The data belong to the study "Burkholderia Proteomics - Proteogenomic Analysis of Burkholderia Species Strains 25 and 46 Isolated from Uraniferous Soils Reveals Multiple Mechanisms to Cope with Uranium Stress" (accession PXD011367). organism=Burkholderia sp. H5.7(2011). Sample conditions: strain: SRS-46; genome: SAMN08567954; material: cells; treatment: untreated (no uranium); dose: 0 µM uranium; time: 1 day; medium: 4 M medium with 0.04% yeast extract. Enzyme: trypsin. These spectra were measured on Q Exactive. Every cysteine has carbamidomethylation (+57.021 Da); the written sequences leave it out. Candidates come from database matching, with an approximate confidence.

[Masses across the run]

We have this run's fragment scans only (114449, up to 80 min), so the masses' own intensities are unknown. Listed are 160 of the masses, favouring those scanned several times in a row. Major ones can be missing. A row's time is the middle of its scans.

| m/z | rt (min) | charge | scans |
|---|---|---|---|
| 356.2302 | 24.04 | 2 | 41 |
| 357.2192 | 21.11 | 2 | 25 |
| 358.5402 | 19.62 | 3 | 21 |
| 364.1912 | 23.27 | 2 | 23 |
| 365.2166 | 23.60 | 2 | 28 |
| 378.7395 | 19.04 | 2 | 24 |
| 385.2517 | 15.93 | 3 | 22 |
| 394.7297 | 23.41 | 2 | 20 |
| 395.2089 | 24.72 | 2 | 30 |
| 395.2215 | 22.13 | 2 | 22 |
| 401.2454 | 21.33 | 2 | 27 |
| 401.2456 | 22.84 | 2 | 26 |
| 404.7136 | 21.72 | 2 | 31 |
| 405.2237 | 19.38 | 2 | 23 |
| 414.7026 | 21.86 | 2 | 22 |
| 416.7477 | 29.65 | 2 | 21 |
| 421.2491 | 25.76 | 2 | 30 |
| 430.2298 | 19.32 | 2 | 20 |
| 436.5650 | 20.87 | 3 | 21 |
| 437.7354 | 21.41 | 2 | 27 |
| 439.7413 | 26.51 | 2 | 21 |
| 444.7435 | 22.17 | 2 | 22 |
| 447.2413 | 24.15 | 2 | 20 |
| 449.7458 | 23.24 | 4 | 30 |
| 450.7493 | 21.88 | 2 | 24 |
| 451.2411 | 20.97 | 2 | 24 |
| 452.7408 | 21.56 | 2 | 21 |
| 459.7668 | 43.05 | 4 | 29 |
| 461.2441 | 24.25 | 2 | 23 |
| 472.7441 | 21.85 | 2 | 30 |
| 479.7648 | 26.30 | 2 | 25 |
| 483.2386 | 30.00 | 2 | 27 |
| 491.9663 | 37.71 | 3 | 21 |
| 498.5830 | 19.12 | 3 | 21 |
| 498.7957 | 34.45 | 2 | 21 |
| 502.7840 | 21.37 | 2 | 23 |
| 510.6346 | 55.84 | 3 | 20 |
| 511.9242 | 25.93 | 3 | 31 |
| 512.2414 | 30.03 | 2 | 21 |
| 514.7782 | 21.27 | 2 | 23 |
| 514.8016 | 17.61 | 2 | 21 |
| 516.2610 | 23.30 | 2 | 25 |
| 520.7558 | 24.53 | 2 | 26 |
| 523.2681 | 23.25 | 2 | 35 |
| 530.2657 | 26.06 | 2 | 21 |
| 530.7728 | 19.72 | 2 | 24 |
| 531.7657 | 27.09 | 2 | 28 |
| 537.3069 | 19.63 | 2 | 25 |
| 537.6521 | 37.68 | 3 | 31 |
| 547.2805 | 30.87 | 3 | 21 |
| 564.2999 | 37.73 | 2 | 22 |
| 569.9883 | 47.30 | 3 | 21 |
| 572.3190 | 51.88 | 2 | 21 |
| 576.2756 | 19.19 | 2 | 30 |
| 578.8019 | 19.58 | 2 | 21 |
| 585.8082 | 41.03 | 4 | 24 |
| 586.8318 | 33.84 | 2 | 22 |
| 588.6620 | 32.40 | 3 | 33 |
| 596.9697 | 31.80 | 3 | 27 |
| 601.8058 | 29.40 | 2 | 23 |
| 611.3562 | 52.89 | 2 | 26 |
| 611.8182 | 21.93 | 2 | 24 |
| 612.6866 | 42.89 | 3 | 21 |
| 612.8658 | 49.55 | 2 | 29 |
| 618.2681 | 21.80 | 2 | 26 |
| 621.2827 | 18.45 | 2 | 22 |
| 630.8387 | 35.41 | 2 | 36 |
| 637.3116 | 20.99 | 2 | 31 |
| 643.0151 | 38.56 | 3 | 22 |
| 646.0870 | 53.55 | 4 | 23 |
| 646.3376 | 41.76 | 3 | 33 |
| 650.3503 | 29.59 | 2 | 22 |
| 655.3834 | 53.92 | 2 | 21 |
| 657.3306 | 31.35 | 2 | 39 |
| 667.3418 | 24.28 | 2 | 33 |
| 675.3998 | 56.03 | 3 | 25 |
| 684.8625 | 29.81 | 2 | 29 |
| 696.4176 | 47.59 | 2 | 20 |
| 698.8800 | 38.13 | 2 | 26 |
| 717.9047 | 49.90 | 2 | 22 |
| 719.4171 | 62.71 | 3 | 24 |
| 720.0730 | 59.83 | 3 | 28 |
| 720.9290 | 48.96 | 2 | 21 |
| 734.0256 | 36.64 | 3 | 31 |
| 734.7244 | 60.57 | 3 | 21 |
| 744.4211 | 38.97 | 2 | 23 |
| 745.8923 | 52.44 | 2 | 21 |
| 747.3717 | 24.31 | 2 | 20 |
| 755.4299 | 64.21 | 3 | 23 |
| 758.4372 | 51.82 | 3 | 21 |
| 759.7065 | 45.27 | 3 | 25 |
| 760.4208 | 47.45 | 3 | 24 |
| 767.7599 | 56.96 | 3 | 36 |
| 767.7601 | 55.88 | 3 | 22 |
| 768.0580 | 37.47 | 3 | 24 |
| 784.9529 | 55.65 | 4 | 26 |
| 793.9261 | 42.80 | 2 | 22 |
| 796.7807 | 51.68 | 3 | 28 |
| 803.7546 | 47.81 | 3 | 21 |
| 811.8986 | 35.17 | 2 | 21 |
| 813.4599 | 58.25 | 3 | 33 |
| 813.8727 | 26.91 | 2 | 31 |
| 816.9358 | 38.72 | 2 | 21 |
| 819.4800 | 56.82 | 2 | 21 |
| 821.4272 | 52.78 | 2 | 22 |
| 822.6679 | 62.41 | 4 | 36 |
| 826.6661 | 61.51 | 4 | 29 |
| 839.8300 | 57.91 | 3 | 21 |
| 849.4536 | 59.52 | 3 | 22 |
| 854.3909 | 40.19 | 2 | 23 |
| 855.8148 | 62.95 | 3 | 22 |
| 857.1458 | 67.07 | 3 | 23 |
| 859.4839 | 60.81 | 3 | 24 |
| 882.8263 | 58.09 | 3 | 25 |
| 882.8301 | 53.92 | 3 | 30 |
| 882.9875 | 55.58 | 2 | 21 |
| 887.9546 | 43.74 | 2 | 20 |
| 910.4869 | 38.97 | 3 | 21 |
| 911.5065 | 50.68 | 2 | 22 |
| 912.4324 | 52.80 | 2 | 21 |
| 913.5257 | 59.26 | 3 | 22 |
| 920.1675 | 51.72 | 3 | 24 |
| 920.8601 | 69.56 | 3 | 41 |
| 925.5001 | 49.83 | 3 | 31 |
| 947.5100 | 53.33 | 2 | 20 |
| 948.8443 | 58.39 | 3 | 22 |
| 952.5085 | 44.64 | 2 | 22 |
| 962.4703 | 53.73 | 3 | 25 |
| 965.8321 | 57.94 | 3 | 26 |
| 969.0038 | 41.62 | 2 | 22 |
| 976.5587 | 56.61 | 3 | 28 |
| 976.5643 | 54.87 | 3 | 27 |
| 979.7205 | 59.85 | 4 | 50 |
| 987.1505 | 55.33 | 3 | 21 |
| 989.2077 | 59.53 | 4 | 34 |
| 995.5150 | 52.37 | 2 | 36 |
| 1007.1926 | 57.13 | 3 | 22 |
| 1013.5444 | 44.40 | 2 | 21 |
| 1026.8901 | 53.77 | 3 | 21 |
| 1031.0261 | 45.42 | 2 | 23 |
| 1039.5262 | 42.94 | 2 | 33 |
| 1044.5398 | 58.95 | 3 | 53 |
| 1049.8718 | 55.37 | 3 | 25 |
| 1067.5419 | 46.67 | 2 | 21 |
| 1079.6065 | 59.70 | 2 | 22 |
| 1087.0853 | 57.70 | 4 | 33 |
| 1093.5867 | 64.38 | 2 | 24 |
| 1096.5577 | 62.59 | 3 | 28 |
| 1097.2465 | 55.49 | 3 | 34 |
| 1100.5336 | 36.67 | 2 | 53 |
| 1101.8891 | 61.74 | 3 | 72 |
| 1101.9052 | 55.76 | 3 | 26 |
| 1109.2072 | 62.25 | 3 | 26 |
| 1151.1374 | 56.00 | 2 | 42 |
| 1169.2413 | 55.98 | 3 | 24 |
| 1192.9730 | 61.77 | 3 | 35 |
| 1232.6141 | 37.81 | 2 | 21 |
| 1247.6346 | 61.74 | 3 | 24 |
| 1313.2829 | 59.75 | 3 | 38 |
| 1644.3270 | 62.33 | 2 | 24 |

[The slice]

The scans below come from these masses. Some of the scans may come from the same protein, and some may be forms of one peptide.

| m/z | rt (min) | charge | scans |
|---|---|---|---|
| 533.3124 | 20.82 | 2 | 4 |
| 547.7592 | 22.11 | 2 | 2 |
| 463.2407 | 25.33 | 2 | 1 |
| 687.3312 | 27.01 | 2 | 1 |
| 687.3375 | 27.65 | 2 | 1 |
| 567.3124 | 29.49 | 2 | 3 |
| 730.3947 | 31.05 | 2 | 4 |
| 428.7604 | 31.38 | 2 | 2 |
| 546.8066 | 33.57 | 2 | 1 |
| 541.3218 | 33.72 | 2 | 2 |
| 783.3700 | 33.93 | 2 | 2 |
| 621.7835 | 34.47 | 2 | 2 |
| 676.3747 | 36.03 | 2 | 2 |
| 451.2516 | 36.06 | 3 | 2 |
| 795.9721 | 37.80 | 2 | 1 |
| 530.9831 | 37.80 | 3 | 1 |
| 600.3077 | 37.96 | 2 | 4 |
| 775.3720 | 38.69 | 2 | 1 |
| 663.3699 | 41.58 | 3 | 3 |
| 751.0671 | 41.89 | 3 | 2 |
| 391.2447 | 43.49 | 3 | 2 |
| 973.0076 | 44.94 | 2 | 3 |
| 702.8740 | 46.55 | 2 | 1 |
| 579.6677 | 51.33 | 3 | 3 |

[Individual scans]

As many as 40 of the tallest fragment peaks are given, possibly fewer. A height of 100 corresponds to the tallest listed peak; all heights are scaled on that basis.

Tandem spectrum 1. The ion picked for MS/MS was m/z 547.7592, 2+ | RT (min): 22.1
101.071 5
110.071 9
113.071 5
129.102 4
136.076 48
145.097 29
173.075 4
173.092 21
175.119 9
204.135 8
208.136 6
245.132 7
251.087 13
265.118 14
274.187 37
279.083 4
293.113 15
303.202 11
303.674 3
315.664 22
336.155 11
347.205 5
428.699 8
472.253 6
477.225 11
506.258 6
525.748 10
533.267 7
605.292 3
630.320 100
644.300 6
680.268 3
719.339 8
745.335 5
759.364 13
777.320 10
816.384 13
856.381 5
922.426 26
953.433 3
Peptide call: TAYEPGETAR
Match confidence: very strong, 99%
Source protein: a variant or close relative of Alpha-2-macroglobulin (WL73_28320, A0A119M7U7, Burkholderia ubonensis)
Fragment assignments: 136.076 Y immonium; 145.097 a2+; 173.092 b2+; 175.119 y1+; 265.118 int(YE-CO); 293.113 int(YE); 315.664 y6++; 336.155 b3+; 347.205 y3+; 533.267 y5+; 630.320 y6+; 759.364 y7+; 922.426 y8+

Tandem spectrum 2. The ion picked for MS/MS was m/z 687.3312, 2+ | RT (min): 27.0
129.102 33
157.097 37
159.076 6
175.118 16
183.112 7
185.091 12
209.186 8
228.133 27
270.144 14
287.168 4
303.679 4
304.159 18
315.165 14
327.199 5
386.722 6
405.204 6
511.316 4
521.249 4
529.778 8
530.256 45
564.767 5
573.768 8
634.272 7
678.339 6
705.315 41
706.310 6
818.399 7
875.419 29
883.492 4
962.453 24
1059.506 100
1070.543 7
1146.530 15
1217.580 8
Peptide call: GVASPSGIANDTER
Match confidence: strong, 90%
Source protein: Alpha-2-macroglobulin (WL73_28320, A0A119M7U7, Burkholderia ubonensis)
Fragment assignments: 129.102 a2+; 157.097 b2+; 159.076 int(AS); 175.118 y1+; 185.091 int(SP); 228.133 b3+; 287.168 a4+; 304.159 y2+; 315.165 b4+; 405.204 y3+; 521.249 y10-H2O++; 530.256 y10++; 564.767 y11-H2O++; 573.768 y11++; 634.272 y5+; 678.339 parent-H2O++; 705.315 y6+; 818.399 y7+; 875.419 y8+; 962.453 y9+; 1059.506 y10+; 1146.530 y11+; 1217.580 y12+

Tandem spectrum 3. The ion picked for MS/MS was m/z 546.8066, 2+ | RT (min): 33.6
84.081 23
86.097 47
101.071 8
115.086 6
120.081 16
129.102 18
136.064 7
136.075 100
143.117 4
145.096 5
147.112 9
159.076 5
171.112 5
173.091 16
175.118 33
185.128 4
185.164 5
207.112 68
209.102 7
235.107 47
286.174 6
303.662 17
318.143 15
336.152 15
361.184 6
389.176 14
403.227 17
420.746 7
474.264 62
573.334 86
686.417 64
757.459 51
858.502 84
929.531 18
Peptide call: YATALVAVER
Match confidence: very strong, 99%
Source protein: Alpha-2-macroglobulin (WL73_28320, A0A119M7U7, Burkholderia ubonensis)
Fragment assignments: 86.097 L/I immonium; 136.075 Y immonium; 143.117 int(VA-CO); 145.096 int(AT-CO); 171.112 int(VA); 173.091 int(AT); 175.118 y1+; 185.128 int(AL); 207.112 a2+; 235.107 b2+; 286.174 int(TAL); 318.143 b3-H2O+; 336.152 b3+; 389.176 b4-H2O+; 403.227 y3+; 420.746 y8-H2O++; 474.264 y4+; 573.334 y5+; 686.417 y6+; 757.459 y7+; 858.502 y8+; 929.531 y9+

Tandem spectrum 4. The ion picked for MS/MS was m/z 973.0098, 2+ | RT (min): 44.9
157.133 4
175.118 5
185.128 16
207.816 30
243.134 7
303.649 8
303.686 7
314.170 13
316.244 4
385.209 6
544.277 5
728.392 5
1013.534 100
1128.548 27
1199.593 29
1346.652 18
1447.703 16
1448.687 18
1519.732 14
Peptide call: IALEATFADPNGEVQTIR
Match confidence: strong, 90%
Source protein: Alpha-2-macroglobulin (WL73_28320, A0A119M7U7, Burkholderia ubonensis)
Fragment assignments: 157.133 a2+; 175.118 y1+; 185.128 b2+; 243.134 int(LE); 314.170 int(ALE); 385.209 int(ALEA); 728.392 b7-H2O+; 1013.534 y9+; 1128.548 y10+; 1199.593 y11+; 1346.652 y12+; 1447.703 y13+

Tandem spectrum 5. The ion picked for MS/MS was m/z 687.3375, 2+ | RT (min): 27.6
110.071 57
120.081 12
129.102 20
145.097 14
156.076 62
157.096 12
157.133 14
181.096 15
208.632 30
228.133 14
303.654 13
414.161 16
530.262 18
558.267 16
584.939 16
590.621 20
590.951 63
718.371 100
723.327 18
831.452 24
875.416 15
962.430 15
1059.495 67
Same precursor as scan 2. Recurring here: that scan's b2+, b3+, y8+ and y10+.
Peptide call: GVASPSGIANDTER
Match confidence: strong, 90%
Source protein: Alpha-2-macroglobulin (WL73_28320, A0A119M7U7, Burkholderia ubonensis)
Fragment assignments: 129.102 a2+; 157.096 b2+; 228.133 b3+; 875.416 y8+; 1059.495 y10+

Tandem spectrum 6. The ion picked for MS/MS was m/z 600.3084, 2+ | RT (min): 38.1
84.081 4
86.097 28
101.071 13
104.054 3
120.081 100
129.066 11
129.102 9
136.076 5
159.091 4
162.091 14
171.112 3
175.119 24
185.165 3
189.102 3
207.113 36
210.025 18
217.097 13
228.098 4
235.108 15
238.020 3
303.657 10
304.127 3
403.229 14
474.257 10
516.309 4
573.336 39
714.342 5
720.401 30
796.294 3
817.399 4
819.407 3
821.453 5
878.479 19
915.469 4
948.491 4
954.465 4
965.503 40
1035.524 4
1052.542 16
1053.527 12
Peptide call: FSSGTFGIVER
Match confidence: very strong, 99%
Source protein: Alpha-2-macroglobulin (WL73_28320, A0A119M7U7, Burkholderia ubonensis)
Fragment assignments: 86.097 L/I immonium; 120.081 F immonium; 171.112 int(GI); 175.119 y1+; 207.113 a2+; 217.097 b2-H2O+; 235.108 b2+; 304.127 b3-H2O+; 403.229 y3+; 474.257 y9-H2O++; 516.309 y4+; 573.336 y5+; 720.401 y6+; 821.453 y7+; 878.479 y8+; 948.491 y9-NH3+; 965.503 y9+; 1035.524 y10-NH3+; 1052.542 y10+

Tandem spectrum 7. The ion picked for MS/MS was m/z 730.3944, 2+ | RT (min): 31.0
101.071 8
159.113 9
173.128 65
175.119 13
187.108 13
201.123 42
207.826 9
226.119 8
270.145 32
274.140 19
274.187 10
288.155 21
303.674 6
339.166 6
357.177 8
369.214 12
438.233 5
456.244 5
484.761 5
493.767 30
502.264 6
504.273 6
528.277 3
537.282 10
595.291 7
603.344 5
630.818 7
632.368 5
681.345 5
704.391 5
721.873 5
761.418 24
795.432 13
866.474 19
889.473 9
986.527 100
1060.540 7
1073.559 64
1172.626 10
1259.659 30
Peptide call: TVSVSPQGTVTEVR
Match confidence: very strong, 99%
Source protein: a variant or close relative of Alpha-2-macroglobulin (WL73_28320, A0A119M7U7, Burkholderia ubonensis)
Fragment assignments: 101.071 Q immonium; 159.113 int(VS-CO); 173.128 a2+; 175.119 y1+; 187.108 int(VS); 201.123 b2+; 226.119 int(PQ); 270.145 b3-H2O+; 274.140 int(SVS); 274.187 y2+; 288.155 b3+; 369.214 b4-H2O+; 456.244 b5-H2O+; 484.761 y9-H2O++; 493.767 y9++; 504.273 y4+; 528.277 y10-H2O++; 537.282 y10++; 603.344 y5+; 704.391 y6+; 721.873 parent-NH3++; 761.418 y7+; 889.473 y8+; 986.527 y9+; 1073.559 y10+; 1172.626 y11+; 1259.659 y12+

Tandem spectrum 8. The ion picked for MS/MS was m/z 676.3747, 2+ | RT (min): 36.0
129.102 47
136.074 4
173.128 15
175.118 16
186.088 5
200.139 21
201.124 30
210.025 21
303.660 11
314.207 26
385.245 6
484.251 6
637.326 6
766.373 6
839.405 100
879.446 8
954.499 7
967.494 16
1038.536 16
Peptide call: SLLAKPSSMYVR
Match confidence: strong, 90%
Source protein: Alpha-2-macroglobulin (WL73_28320, A0A119M7U7, Burkholderia ubonensis)
Fragment assignments: 136.074 Y immonium; 173.128 a2+; 175.118 y1+; 200.139 int(AK); 201.124 b2+; 314.207 b3+; 385.245 b4+; 484.251 y8++; 839.405 y7+; 967.494 y8+; 1038.536 y9+

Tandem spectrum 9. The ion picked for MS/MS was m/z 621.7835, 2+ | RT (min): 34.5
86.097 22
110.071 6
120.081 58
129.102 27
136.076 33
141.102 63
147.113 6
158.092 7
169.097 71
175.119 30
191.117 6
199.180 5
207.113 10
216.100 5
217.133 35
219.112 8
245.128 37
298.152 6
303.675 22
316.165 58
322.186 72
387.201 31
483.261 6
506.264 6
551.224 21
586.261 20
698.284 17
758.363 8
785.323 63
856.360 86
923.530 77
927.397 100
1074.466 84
Peptide call: APFAASFSCER
Match confidence: very strong, 99%
Source protein: Alpha-2-macroglobulin (WL73_28320, A0A119M7U7, Burkholderia ubonensis)
Fragment assignments: 120.081 F immonium; 141.102 a2+; 158.092 y1-NH3+; 169.097 b2+; 175.119 y1+; 191.117 int(FA-CO); 217.133 int(PF-CO); 219.112 int(FA); 245.128 int(PF); 298.152 b3-H2O+; 316.165 b3+; 387.201 b4+; 551.224 y4+; 586.261 y10++; 785.323 y6+; 856.360 y7+; 927.397 y8+; 1074.466 y9+

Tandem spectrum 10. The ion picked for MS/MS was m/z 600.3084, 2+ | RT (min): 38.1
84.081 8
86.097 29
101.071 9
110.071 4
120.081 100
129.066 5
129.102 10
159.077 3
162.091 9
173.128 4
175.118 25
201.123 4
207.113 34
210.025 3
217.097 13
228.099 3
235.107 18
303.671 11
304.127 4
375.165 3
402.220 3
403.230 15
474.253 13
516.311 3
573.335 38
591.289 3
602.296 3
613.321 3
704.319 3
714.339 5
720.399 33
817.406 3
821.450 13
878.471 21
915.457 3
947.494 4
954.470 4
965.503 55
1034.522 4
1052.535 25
The same precursor as scan 6 and at about the same time. Recurring here: scan 6's y3+, y4+, y5+, y6+, y7+, y8+, y9+ and y10+.
Peptide call: FSSGTFGIVER
Match confidence: very strong, 99%
Source protein: Alpha-2-macroglobulin (WL73_28320, A0A119M7U7, Burkholderia ubonensis)
Fragment assignments: 86.097 L/I immonium; 120.081 F immonium; 159.077 int(GT); 175.118 y1+; 207.113 a2+; 217.097 b2-H2O+; 235.107 b2+; 304.127 b3-H2O+; 402.220 y7-H2O++; 403.230 y3+; 474.253 y9-H2O++; 516.311 y4+; 573.335 y5+; 720.399 y6+; 821.450 y7+; 878.471 y8+; 947.494 y9-H2O+; 965.503 y9+; 1034.522 y10-H2O+; 1052.535 y10+

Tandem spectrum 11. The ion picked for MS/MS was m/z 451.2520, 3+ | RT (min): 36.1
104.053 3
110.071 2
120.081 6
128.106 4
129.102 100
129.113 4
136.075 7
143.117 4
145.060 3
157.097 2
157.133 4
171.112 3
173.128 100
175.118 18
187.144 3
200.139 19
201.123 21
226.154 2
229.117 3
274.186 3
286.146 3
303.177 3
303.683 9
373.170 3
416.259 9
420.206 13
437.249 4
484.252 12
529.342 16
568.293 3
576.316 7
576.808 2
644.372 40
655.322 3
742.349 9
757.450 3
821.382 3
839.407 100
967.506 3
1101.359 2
Same neutral mass as scan 8, at another charge and at about the same time. The peaks in common include that scan's b2+, y1+, y7+, y8+ and y8++.
Peptide call: SLLAKPSSMYVR
Match confidence: very strong, 99%
Source protein: Alpha-2-macroglobulin (WL73_28320, A0A119M7U7, Burkholderia ubonensis)
Fragment assignments: 104.053 M immonium; 129.113 R immonium; 136.075 Y immonium; 173.128 a2+; 175.118 y1+; 200.139 int(AK); 201.123 b2+; 226.154 int(KP); 274.186 y2+; 420.206 y7++; 437.249 y3+; 484.252 y8++; 568.293 y4+; 576.316 y10++; 655.322 y5+; 742.349 y6+; 839.407 y7+; 967.506 y8+
Another precursor seems to contribute: SGIDLLQR, 2+, precursor 451.26. Ions: 145.060 b2+; 303.177 y2+; 373.170 b4+; 416.259 y3+; 529.342 y4+; 644.372 y5+; 757.450 y6+

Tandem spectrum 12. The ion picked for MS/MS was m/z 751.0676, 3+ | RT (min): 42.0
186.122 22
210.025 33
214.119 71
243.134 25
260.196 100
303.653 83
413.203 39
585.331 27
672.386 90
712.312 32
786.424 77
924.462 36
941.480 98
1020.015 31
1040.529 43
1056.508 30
Peptide call: GGVMETHIVELNGKNPTVDLK
Match confidence: strong, 90%
Source protein: Alpha-2-macroglobulin (WL73_28320, A0A119M7U7, Burkholderia ubonensis)
Fragment assignments: 186.122 a3+; 214.119 b3+; 243.134 int(EL); 260.196 y2+; 413.203 b8++; 672.386 y6+; 712.312 b7+; 786.424 y7+; 924.462 b9+

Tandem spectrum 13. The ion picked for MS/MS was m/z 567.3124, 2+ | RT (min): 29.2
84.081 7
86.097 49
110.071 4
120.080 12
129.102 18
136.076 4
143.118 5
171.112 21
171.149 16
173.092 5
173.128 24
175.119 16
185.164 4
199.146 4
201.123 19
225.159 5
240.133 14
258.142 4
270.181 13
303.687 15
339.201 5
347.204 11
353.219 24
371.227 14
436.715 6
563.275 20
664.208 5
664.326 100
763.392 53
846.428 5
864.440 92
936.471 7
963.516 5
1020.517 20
Peptide call: LGVTVTTDATR
Match confidence: very strong, 99%
Source protein: Alpha-2-macroglobulin (WL73_28320, A0A119M7U7, Burkholderia ubonensis)
Fragment assignments: 86.097 L/I immonium; 143.118 a2+; 171.112 b2+; 173.092 int(AT); 173.128 int(VT-CO); 175.119 y1+; 201.123 int(VT); 240.133 int(GVT-H2O); 258.142 int(GVT); 270.181 b3+; 347.204 y3+; 353.219 b4-H2O+; 371.227 b4+; 563.275 y5+; 664.326 y6+; 763.392 y7+; 846.428 y8-H2O+; 864.440 y8+; 963.516 y9+; 1020.517 y10+

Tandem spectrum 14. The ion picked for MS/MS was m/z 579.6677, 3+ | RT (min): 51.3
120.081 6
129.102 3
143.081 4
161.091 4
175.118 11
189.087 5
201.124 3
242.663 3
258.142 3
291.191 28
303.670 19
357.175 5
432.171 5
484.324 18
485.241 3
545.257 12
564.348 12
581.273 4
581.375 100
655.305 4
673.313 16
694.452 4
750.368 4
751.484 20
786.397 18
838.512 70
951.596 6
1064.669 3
Peptide call: STQDLQLISGLPPLVR
Match confidence: very strong, 99%
Source protein: Alpha-2-macroglobulin (WL73_28320, A0A119M7U7, Burkholderia ubonensis)
Fragment assignments: 161.091 a2+; 175.118 y1+; 189.087 b2+; 201.124 int(IS); 242.663 y4++; 258.142 int(ISG); 291.191 y5++; 357.175 int(QDL); 432.171 b4+; 484.324 y4+; 545.257 b5+; 564.348 y5-NH3+; 581.375 y5+; 655.305 b6-H2O+; 673.313 b6+; 694.452 y6+; 751.484 y7+; 786.397 b7+; 838.512 y8+; 951.596 y9+

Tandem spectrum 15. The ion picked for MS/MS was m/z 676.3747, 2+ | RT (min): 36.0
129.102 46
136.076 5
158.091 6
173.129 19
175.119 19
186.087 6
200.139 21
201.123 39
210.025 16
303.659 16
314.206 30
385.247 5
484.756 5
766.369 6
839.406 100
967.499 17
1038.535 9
Same precursor as scan 8 and at about the same time. Recurring here: scan 8's b2+, b3+, b4+, y1+, y7+, y8+ and y9+.
Peptide call: SLLAKPSSMYVR
Match confidence: strong, 90%
Source protein: Alpha-2-macroglobulin (WL73_28320, A0A119M7U7, Burkholderia ubonensis)
Fragment assignments: 136.076 Y immonium; 158.091 y1-NH3+; 173.129 a2+; 175.119 y1+; 200.139 int(AK); 201.123 b2+; 314.206 b3+; 385.247 b4+; 839.406 y7+; 967.499 y8+; 1038.535 y9+

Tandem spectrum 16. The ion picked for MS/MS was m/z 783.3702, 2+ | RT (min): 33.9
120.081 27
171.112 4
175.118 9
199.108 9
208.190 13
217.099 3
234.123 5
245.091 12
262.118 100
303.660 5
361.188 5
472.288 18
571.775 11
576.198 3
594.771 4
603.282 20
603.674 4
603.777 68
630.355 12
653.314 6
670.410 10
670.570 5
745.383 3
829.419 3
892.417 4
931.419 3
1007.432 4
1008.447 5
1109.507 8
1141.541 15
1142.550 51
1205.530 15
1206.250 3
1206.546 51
Peptide call: FNVPTDM(+15.99)GSEPTVR
Match confidence: very strong, 99%
Source protein: a variant or close relative of Alpha-2-macroglobulin (WL73_28320, A0A119M7U7, Burkholderia ubonensis)
Fragment assignments: 120.081 F immonium; 171.112 int(PT-CO); 175.118 y1+; 199.108 int(PT); 234.123 a2+; 245.091 b2-NH3+; 262.118 b2+; 361.188 b3+; 472.288 y4+; 594.771 y11-NH3++; 603.282 y11++; 745.383 y7+; 892.417 y8+; 1007.432 y9+; 1141.541 y11-CH4SO+; 1205.530 y11+

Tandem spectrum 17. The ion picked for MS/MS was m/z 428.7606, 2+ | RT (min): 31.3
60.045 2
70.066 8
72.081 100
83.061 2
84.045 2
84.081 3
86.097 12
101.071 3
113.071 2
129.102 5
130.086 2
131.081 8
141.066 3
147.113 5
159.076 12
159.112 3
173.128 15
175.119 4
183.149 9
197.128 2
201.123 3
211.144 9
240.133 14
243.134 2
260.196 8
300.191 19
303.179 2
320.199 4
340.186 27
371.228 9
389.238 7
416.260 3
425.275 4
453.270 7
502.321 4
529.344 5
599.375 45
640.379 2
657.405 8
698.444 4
Peptide call: ASVPIEIK
Match confidence: very strong, 99%
Source protein: Alpha-2-macroglobulin (WL73_28320, A0A119M7U7, Burkholderia ubonensis)
Fragment assignments: 60.045 S immonium; 70.066 P immonium; 72.081 V immonium; 84.045 E-H2O immonium; 84.081 K-NH3 immonium; 86.097 L/I immonium; 129.102 y1-H2O+; 130.086 y1-NH3+; 131.081 a2+; 141.066 b2-H2O+; 147.113 y1+; 159.076 b2+; 183.149 int(PI-CO); 197.128 int(VP); 211.144 int(PI); 240.133 b3-H2O+; 243.134 int(IE); 260.196 y2+; 300.191 y5++; 340.186 int(PIE); 371.228 y3-H2O+; 389.238 y3+; 453.270 int(PIEI); 502.321 y4+; 599.375 y5+; 698.444 y6+

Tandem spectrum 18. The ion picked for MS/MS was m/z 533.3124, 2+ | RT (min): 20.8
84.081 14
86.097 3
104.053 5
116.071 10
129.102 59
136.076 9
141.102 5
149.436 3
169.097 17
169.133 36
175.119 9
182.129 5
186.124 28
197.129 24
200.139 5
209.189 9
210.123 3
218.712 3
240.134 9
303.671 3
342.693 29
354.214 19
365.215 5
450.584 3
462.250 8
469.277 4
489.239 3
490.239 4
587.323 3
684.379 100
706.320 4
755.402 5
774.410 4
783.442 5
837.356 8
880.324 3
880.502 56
Peptide call: GKPVPNAQVR
Match confidence: very strong, 99%
Source protein: Alpha-2-macroglobulin (WL73_28320, A0A119M7U7, Burkholderia ubonensis)
Fragment assignments: 84.081 K-NH3 immonium; 169.097 b2-NH3+; 169.133 int(PV-CO); 175.119 y1+; 186.124 b2+; 197.129 int(PV); 342.693 y6++; 365.215 b4-NH3+; 587.323 y5+; 684.379 y6+; 783.442 y7+; 880.502 y8+

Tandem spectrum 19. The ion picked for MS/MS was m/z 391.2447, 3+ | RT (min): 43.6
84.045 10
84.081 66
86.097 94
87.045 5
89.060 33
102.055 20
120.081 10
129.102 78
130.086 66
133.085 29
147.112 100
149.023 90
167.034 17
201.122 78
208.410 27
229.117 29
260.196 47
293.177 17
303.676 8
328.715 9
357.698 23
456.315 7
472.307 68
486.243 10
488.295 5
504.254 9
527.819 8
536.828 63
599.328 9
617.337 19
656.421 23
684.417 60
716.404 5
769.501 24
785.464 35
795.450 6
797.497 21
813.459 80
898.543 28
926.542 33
Peptide call: VEAFRLPVLK
Match confidence: strong, 95%
Source protein: Alpha-2-macroglobulin (WL73_28320, A0A119M7U7, Burkholderia ubonensis)
Fragment assignments: 84.045 E-H2O immonium; 84.081 K-NH3 immonium; 86.097 L/I immonium; 102.055 E immonium; 120.081 F immonium; 129.102 y1-H2O+; 130.086 y1-NH3+; 147.112 y1+; 201.122 a2+; 229.117 b2+; 260.196 y2+; 456.315 y4+; 472.307 y8++; 488.295 int(AFRL); 504.254 int(EAFR); 527.819 y9-H2O++; 536.828 y9++; 716.404 b6+; 785.464 a7+; 795.450 b7-H2O+; 813.459 b7+

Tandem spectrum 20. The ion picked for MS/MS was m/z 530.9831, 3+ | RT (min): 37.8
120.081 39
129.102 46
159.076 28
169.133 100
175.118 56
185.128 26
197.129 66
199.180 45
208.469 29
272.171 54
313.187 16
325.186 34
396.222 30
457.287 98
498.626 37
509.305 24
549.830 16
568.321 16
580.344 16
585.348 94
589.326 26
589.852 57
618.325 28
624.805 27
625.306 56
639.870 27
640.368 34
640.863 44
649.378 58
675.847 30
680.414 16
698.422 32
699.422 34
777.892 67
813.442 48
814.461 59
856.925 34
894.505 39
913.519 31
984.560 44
Peptide call: VPVQALAVDLQGKPR
Match confidence: very strong, 99%
Source protein: Alpha-2-macroglobulin (WL73_28320, A0A119M7U7, Burkholderia ubonensis)
Fragment assignments: 169.133 a2+; 175.118 y1+; 197.129 b2+; 272.171 y2+; 313.187 int(QAL); 325.186 int(PVQ); 396.222 int(PVQA); 457.287 y4+; 509.305 int(PVQAL); 568.321 y5-NH3+; 580.344 int(PVQALA); 585.348 y5+; 639.870 y12-NH3++; 640.368 y12-NH3++ M+1; 698.422 y6+; 813.442 y7+; 894.505 y8-H2O+

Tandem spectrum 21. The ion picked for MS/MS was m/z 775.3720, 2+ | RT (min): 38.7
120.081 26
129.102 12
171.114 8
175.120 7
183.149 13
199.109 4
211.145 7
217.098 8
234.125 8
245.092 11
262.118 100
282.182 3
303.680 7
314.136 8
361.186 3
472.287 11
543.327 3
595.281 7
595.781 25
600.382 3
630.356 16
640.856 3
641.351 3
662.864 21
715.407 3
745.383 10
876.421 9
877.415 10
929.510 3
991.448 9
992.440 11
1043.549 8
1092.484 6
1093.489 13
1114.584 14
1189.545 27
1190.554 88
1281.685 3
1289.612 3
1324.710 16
Compared with scan 16, this peptide measures about 16.00 Da lighter. Shared peaks include that scan's b2+, b3+, y1+, y4+ and y7+. Moved by the same mass, divided by the ion's charge: that scan's y8+ to 876.421, y9+ to 991.448, y11+ to 1189.545, y11++ to 595.281.
Peptide call: FNVPTDMGSEPTVR
Match confidence: very strong, 99%
Source protein: a variant or close relative of Alpha-2-macroglobulin (WL73_28320, A0A119M7U7, Burkholderia ubonensis)
Fragment assignments: 120.081 F immonium; 171.114 int(PT-CO); 175.120 y1+; 199.109 int(PT); 234.125 a2+; 245.092 b2-NH3+; 262.118 b2+; 314.136 int(PTD); 361.186 b3+; 472.287 y4+; 595.281 y11++; 745.383 y7+; 876.421 y8+; 991.448 y9+; 1092.484 y10+; 1189.545 y11+

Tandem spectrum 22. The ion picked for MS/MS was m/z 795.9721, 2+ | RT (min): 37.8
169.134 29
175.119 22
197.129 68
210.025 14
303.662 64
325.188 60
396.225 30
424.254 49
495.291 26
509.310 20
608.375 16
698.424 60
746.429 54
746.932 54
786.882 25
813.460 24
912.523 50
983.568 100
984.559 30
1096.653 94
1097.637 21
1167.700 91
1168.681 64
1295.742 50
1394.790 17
Same neutral mass as scan 20, in a different charge state and at about the same time. The peaks in common include that scan's b2+, y1+, y6+ and y7+.
Peptide call: VPVQALAVDLQGKPR
Match confidence: very strong, 99%
Source protein: Alpha-2-macroglobulin (WL73_28320, A0A119M7U7, Burkholderia ubonensis)
Fragment assignments: 169.134 a2+; 175.119 y1+; 197.129 b2+; 325.188 int(PVQ); 396.225 int(PVQA); 424.254 b4+; 495.291 b5+; 509.310 int(PVQAL); 608.375 b6+; 698.424 y6+; 746.429 y14++; 746.932 y14++ M+1; 813.460 y7+; 912.523 y8+; 983.568 y9+; 1096.653 y10+; 1167.700 y11+; 1295.742 y12+; 1394.790 y13+

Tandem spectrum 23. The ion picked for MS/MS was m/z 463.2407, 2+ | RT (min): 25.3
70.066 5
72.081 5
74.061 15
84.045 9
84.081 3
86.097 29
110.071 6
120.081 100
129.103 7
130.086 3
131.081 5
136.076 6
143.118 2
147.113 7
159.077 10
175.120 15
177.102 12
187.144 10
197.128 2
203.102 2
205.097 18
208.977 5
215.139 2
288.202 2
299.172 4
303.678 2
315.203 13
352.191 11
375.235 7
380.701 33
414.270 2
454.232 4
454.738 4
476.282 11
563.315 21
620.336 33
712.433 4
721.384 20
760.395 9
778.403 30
Peptide call: FGTGSTSIR
Match confidence: very strong, 99%
Source protein: Alpha-2-macroglobulin (WL73_28320, A0A119M7U7, Burkholderia ubonensis)
Fragment assignments: 74.061 T immonium; 86.097 L/I immonium; 120.081 F immonium; 131.081 int(GT-CO); 159.077 int(GT); 175.120 y1+; 177.102 a2+; 205.097 b2+; 288.202 y2+; 352.191 y7-H2O++; 375.235 y3+; 380.701 y8-H2O++; 454.232 parent-H2O++; 454.738 parent-H2O++ M+1; 476.282 y4+; 563.315 y5+; 620.336 y6+; 721.384 y7+; 760.395 y8-H2O+; 778.403 y8+

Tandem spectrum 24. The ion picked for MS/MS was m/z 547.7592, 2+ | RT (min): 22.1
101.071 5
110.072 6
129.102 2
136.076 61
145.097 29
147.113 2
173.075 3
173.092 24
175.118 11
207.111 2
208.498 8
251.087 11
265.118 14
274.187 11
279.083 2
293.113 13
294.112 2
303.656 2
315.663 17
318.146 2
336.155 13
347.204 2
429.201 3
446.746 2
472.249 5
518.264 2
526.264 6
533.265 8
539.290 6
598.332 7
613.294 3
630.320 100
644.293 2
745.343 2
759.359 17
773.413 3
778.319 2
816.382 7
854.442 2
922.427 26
Same precursor as scan 1 and at about the same time. Shared peaks include scan 1's b3+, y1+, y3+, y5+, y6+, y6++, y7+ and y8+.
Peptide call: TAYEPGETAR
Match confidence: very strong, 99%
Source protein: a variant or close relative of Alpha-2-macroglobulin (WL73_28320, A0A119M7U7, Burkholderia ubonensis)
Fragment assignments: 136.076 Y immonium; 145.097 a2+; 173.092 b2+; 175.118 y1+; 265.118 int(YE-CO); 293.113 int(YE); 315.663 y6++; 318.146 b3-H2O+; 336.155 b3+; 347.204 y3+; 533.265 y5+; 613.294 y6-NH3+; 630.320 y6+; 759.359 y7+; 922.427 y8+

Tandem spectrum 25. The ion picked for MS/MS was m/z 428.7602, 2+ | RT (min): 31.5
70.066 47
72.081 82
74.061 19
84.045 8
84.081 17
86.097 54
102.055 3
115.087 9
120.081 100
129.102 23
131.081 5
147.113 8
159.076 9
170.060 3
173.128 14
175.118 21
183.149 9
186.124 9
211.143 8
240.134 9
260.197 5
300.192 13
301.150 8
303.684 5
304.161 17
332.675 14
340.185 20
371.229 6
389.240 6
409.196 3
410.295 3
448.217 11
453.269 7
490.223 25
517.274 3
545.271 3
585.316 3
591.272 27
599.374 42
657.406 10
The same precursor as scan 17 and at about the same time. The peaks in common include scan 17's b2+, y1+, y2+, y3+, y5+ and y5++.
Peptide call: ASVPIEIK
Match confidence: very strong, 98%
Source protein: Alpha-2-macroglobulin (WL73_28320, A0A119M7U7, Burkholderia ubonensis)
Fragment assignments: 70.066 P immonium; 72.081 V immonium; 84.045 E-H2O immonium; 84.081 K-NH3 immonium; 86.097 L/I immonium; 102.055 E immonium; 129.102 y1-H2O+; 131.081 a2+; 147.113 y1+; 159.076 b2+; 183.149 int(PI-CO); 211.143 int(PI); 240.134 b3-H2O+; 260.197 y2+; 300.192 y5++; 340.185 int(PIE); 371.229 y3-H2O+; 389.240 y3+; 453.269 int(PIEI); 599.374 y5+
Another precursor seems to contribute: FGKDPFTGEER, 3+, precursor 428.21. Ions: 175.118 y1+; 304.161 y2+; 448.217 b4+; 490.223 y4+; 545.271 b5+; 591.272 y5+

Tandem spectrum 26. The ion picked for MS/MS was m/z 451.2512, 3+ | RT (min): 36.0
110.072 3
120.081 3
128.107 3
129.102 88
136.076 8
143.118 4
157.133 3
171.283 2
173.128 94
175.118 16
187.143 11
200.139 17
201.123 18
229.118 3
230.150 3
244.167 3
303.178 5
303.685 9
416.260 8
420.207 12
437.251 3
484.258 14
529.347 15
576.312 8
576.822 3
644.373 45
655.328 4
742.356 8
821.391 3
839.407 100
Same precursor as scan 11 and at about the same time. The peaks in common include scan 11's y1+, y3+, y5+, y6+, y7+, y7++, y8++ and y10++.
Peptide call: SLLAKPSSMYVR
Match confidence: very strong, 99%
Source protein: Alpha-2-macroglobulin (WL73_28320, A0A119M7U7, Burkholderia ubonensis)
Fragment assignments: 136.076 Y immonium; 173.128 a2+; 175.118 y1+; 200.139 int(AK); 201.123 b2+; 420.207 y7++; 437.251 y3+; 484.258 y8++; 576.312 y10++; 655.328 y5+; 742.356 y6+; 821.391 y7-H2O+; 839.407 y7+

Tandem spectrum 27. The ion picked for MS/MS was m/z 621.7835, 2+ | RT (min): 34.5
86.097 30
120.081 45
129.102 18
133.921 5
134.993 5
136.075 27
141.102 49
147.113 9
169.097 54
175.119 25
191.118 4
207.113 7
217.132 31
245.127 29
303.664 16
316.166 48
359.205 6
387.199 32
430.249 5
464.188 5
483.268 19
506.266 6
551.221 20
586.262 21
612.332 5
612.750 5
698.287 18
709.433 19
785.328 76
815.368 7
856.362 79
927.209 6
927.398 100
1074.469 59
Same precursor as scan 9 and at about the same time. Shared peaks include that scan's b4+, y1+, y4+, y6+, y7+, y8+, y9+ and y10++.
Peptide call: APFAASFSCER
Match confidence: very strong, 99%
Source protein: Alpha-2-macroglobulin (WL73_28320, A0A119M7U7, Burkholderia ubonensis)
Fragment assignments: 120.081 F immonium; 141.102 a2+; 169.097 b2+; 175.119 y1+; 217.132 int(PF-CO); 245.127 int(PF); 316.166 b3+; 359.205 a4+; 387.199 b4+; 464.188 y3+; 551.221 y4+; 586.262 y10++; 698.287 y5+; 785.328 y6+; 856.362 y7+; 927.398 y8+; 1074.469 y9+

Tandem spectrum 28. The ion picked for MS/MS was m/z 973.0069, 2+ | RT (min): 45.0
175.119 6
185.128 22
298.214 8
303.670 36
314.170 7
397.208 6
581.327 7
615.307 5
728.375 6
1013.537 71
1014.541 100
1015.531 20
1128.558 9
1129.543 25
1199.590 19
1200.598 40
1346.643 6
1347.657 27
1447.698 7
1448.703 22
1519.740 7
Same precursor as scan 4 and at about the same time. The peaks in common include that scan's b2+, y1+, y9+, y10+, y11+, y12+ and y13+.
Peptide call: IALEATFADPNGEVQTIR
Match confidence: very strong, 99%
Source protein: Alpha-2-macroglobulin (WL73_28320, A0A119M7U7, Burkholderia ubonensis)
Fragment assignments: 175.119 y1+; 185.128 b2+; 298.214 b3+; 314.170 int(ALE); 581.327 b6-H2O+; 1013.537 y9+; 1128.558 y10+; 1199.590 y11+; 1200.598 b12+; 1346.643 y12+; 1447.698 y13+

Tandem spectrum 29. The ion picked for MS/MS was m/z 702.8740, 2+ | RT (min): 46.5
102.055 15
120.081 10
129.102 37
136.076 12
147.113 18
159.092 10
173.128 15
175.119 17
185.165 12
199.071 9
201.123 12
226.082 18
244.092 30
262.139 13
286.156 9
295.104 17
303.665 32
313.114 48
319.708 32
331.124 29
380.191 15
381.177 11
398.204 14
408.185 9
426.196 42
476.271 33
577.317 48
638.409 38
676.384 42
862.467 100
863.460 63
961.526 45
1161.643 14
Peptide call: ENSLVWVTTLDK
Match confidence: very strong, 99%
Source protein: a variant or close relative of Alpha-2-macroglobulin (WL73_28320, A0A119M7U7, Burkholderia ubonensis)
Fragment assignments: 102.055 a1+; 129.102 y1-H2O+; 147.113 y1+; 159.092 W immonium; 173.128 int(SL-CO); 201.123 int(SL); 226.082 b2-H2O+; 244.092 b2+; 262.139 y2+; 286.156 int(VW); 313.114 b3-H2O+; 331.124 b3+; 426.196 b4-H2O+; 476.271 y4+; 577.317 y5+; 676.384 y6+; 862.467 y7+; 961.526 y8+; 1161.643 y10+

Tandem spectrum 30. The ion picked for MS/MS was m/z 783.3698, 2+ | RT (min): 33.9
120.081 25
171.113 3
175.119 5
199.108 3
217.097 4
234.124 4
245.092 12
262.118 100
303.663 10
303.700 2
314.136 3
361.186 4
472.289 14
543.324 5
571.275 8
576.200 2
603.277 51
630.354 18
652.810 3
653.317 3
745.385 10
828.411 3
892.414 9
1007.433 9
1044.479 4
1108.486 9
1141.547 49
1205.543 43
The same precursor as scan 16 and at about the same time. Shared peaks include scan 16's b3+, y1+, y4+, y7+, y8+, y9+, y11+ and y11++.
Peptide call: FNVPTDM(+15.99)GSEPTVR
Match confidence: very strong, 99%
Source protein: a variant or close relative of Alpha-2-macroglobulin (WL73_28320, A0A119M7U7, Burkholderia ubonensis)
Fragment assignments: 120.081 F immonium; 171.113 int(PT-CO); 175.119 y1+; 199.108 int(PT); 234.124 a2+; 245.092 b2-NH3+; 262.118 b2+; 314.136 int(PTD); 361.186 b3+; 472.289 y4+; 571.275 y11-CH4SO++; 603.277 y11++; 652.810 y12++; 653.317 y12++ M+1; 745.385 y7+; 892.414 y8+; 1007.433 y9+; 1108.486 y10+; 1141.547 y11-CH4SO+; 1205.543 y11+

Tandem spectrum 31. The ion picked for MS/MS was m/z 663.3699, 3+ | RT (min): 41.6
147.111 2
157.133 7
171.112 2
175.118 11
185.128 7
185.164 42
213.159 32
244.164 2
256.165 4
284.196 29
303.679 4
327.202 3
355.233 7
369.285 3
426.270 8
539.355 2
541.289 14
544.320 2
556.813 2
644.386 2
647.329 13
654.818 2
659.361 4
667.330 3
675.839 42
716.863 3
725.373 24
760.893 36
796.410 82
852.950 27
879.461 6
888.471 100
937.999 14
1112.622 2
Peptide call: IVAIAAVGPDRFGTGSTSIR
Match confidence: very strong, 99%
Source protein: Alpha-2-macroglobulin (WL73_28320, A0A119M7U7, Burkholderia ubonensis)
Fragment assignments: 157.133 int(AI-CO); 171.112 int(VA); 175.118 y1+; 185.128 int(AI); 185.164 a2+; 213.159 b2+; 256.165 int(AIA); 284.196 b3+; 327.202 int(AIAA); 355.233 int(VAIA); 539.355 b6+; 541.289 y10++; 647.329 y12++; 667.330 y13-NH3++; 675.839 y13++; 716.863 y14-NH3++; 725.373 y14++; 760.893 y15++; 796.410 y16++; 852.950 y17++; 879.461 y18-H2O++; 888.471 y18++; 937.999 y19++

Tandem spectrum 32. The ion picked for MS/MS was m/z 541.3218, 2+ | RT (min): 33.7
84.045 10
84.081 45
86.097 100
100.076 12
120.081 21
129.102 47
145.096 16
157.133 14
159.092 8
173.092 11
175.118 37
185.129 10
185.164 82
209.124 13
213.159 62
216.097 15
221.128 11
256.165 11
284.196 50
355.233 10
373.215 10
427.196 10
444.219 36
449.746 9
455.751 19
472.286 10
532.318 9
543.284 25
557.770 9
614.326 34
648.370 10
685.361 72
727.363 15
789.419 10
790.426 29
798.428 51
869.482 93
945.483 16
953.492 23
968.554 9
Against scan 31, the neutral mass is about 906.46 Da lighter. Recurring here: scan 31's b2+, b3+ and y1+.
Peptide call: IVAIAAVGPDR
Match confidence: very strong, 99%
Source protein: Alpha-2-macroglobulin (WL73_28320, A0A119M7U7, Burkholderia ubonensis)
Fragment assignments: 86.097 L/I immonium; 157.133 int(AI-CO); 175.118 y1+; 185.129 int(AI); 185.164 a2+; 213.159 b2+; 256.165 int(AIA); 284.196 b3+; 355.233 int(VAIA); 427.196 y4-NH3+; 444.219 y4+; 532.318 parent-H2O++; 543.284 y5+; 614.326 y6+; 685.361 y7+; 869.482 y9+; 968.554 y10+

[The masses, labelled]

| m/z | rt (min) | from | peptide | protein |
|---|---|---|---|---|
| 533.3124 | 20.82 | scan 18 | GKPVPNAQVR | Alpha-2-macroglobulin (A0A119M7U7) |
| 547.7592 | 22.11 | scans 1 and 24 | TAYEPGETAR | a variant or close relative of Alpha-2-macroglobulin (A0A119M7U7) |
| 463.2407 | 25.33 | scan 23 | FGTGSTSIR | Alpha-2-macroglobulin (A0A119M7U7) |
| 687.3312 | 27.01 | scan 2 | GVASPSGIANDTER | Alpha-2-macroglobulin (A0A119M7U7) |
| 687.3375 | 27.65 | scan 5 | GVASPSGIANDTER | Alpha-2-macroglobulin (A0A119M7U7) |
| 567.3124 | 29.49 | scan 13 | LGVTVTTDATR | Alpha-2-macroglobulin (A0A119M7U7) |
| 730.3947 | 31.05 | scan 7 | TVSVSPQGTVTEVR | a variant or close relative of Alpha-2-macroglobulin (A0A119M7U7) |
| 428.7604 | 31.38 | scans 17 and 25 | ASVPIEIK | Alpha-2-macroglobulin (A0A119M7U7) |
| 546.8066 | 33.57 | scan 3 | YATALVAVER | Alpha-2-macroglobulin (A0A119M7U7) |
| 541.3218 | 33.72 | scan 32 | IVAIAAVGPDR | Alpha-2-macroglobulin (A0A119M7U7) |
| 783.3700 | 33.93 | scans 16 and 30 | FNVPTDM(+15.99)GSEPTVR | a variant or close relative of Alpha-2-macroglobulin (A0A119M7U7) |
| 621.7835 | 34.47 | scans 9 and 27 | APFAASFSCER | Alpha-2-macroglobulin (A0A119M7U7) |
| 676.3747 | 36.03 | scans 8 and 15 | SLLAKPSSMYVR | Alpha-2-macroglobulin (A0A119M7U7) |
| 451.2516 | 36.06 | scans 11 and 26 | SLLAKPSSMYVR | Alpha-2-macroglobulin (A0A119M7U7) |
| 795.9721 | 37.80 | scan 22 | VPVQALAVDLQGKPR | Alpha-2-macroglobulin (A0A119M7U7) |
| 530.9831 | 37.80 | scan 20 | VPVQALAVDLQGKPR | Alpha-2-macroglobulin (A0A119M7U7) |
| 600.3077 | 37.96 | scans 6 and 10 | FSSGTFGIVER | Alpha-2-macroglobulin (A0A119M7U7) |
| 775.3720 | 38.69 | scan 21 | FNVPTDMGSEPTVR | a variant or close relative of Alpha-2-macroglobulin (A0A119M7U7) |
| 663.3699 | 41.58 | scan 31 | IVAIAAVGPDRFGTGSTSIR | Alpha-2-macroglobulin (A0A119M7U7) |
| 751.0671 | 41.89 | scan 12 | GGVMETHIVELNGKNPTVDLK | Alpha-2-macroglobulin (A0A119M7U7) |
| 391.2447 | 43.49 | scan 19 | VEAFRLPVLK | Alpha-2-macroglobulin (A0A119M7U7) |
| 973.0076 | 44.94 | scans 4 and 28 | IALEATFADPNGEVQTIR | Alpha-2-macroglobulin (A0A119M7U7) |
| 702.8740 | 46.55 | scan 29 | ENSLVWVTTLDK | a variant or close relative of Alpha-2-macroglobulin (A0A119M7U7) |
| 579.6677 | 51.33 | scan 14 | STQDLQLISGLPPLVR | Alpha-2-macroglobulin (A0A119M7U7) |

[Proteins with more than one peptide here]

- Scans 1, 2, 3, 4, 5, 6, 7, 8, 9, 10, 11, 12, 13, 14, 15, 16, 17, 18, 19, 20, 21, 22, 23, 24, 25, 26, 27, 28, 29, 30, 31 and 32: 20 peptides of Alpha-2-macroglobulin (WL73_28320, A0A119M7U7, Burkholderia ubonensis) or of its close relatives.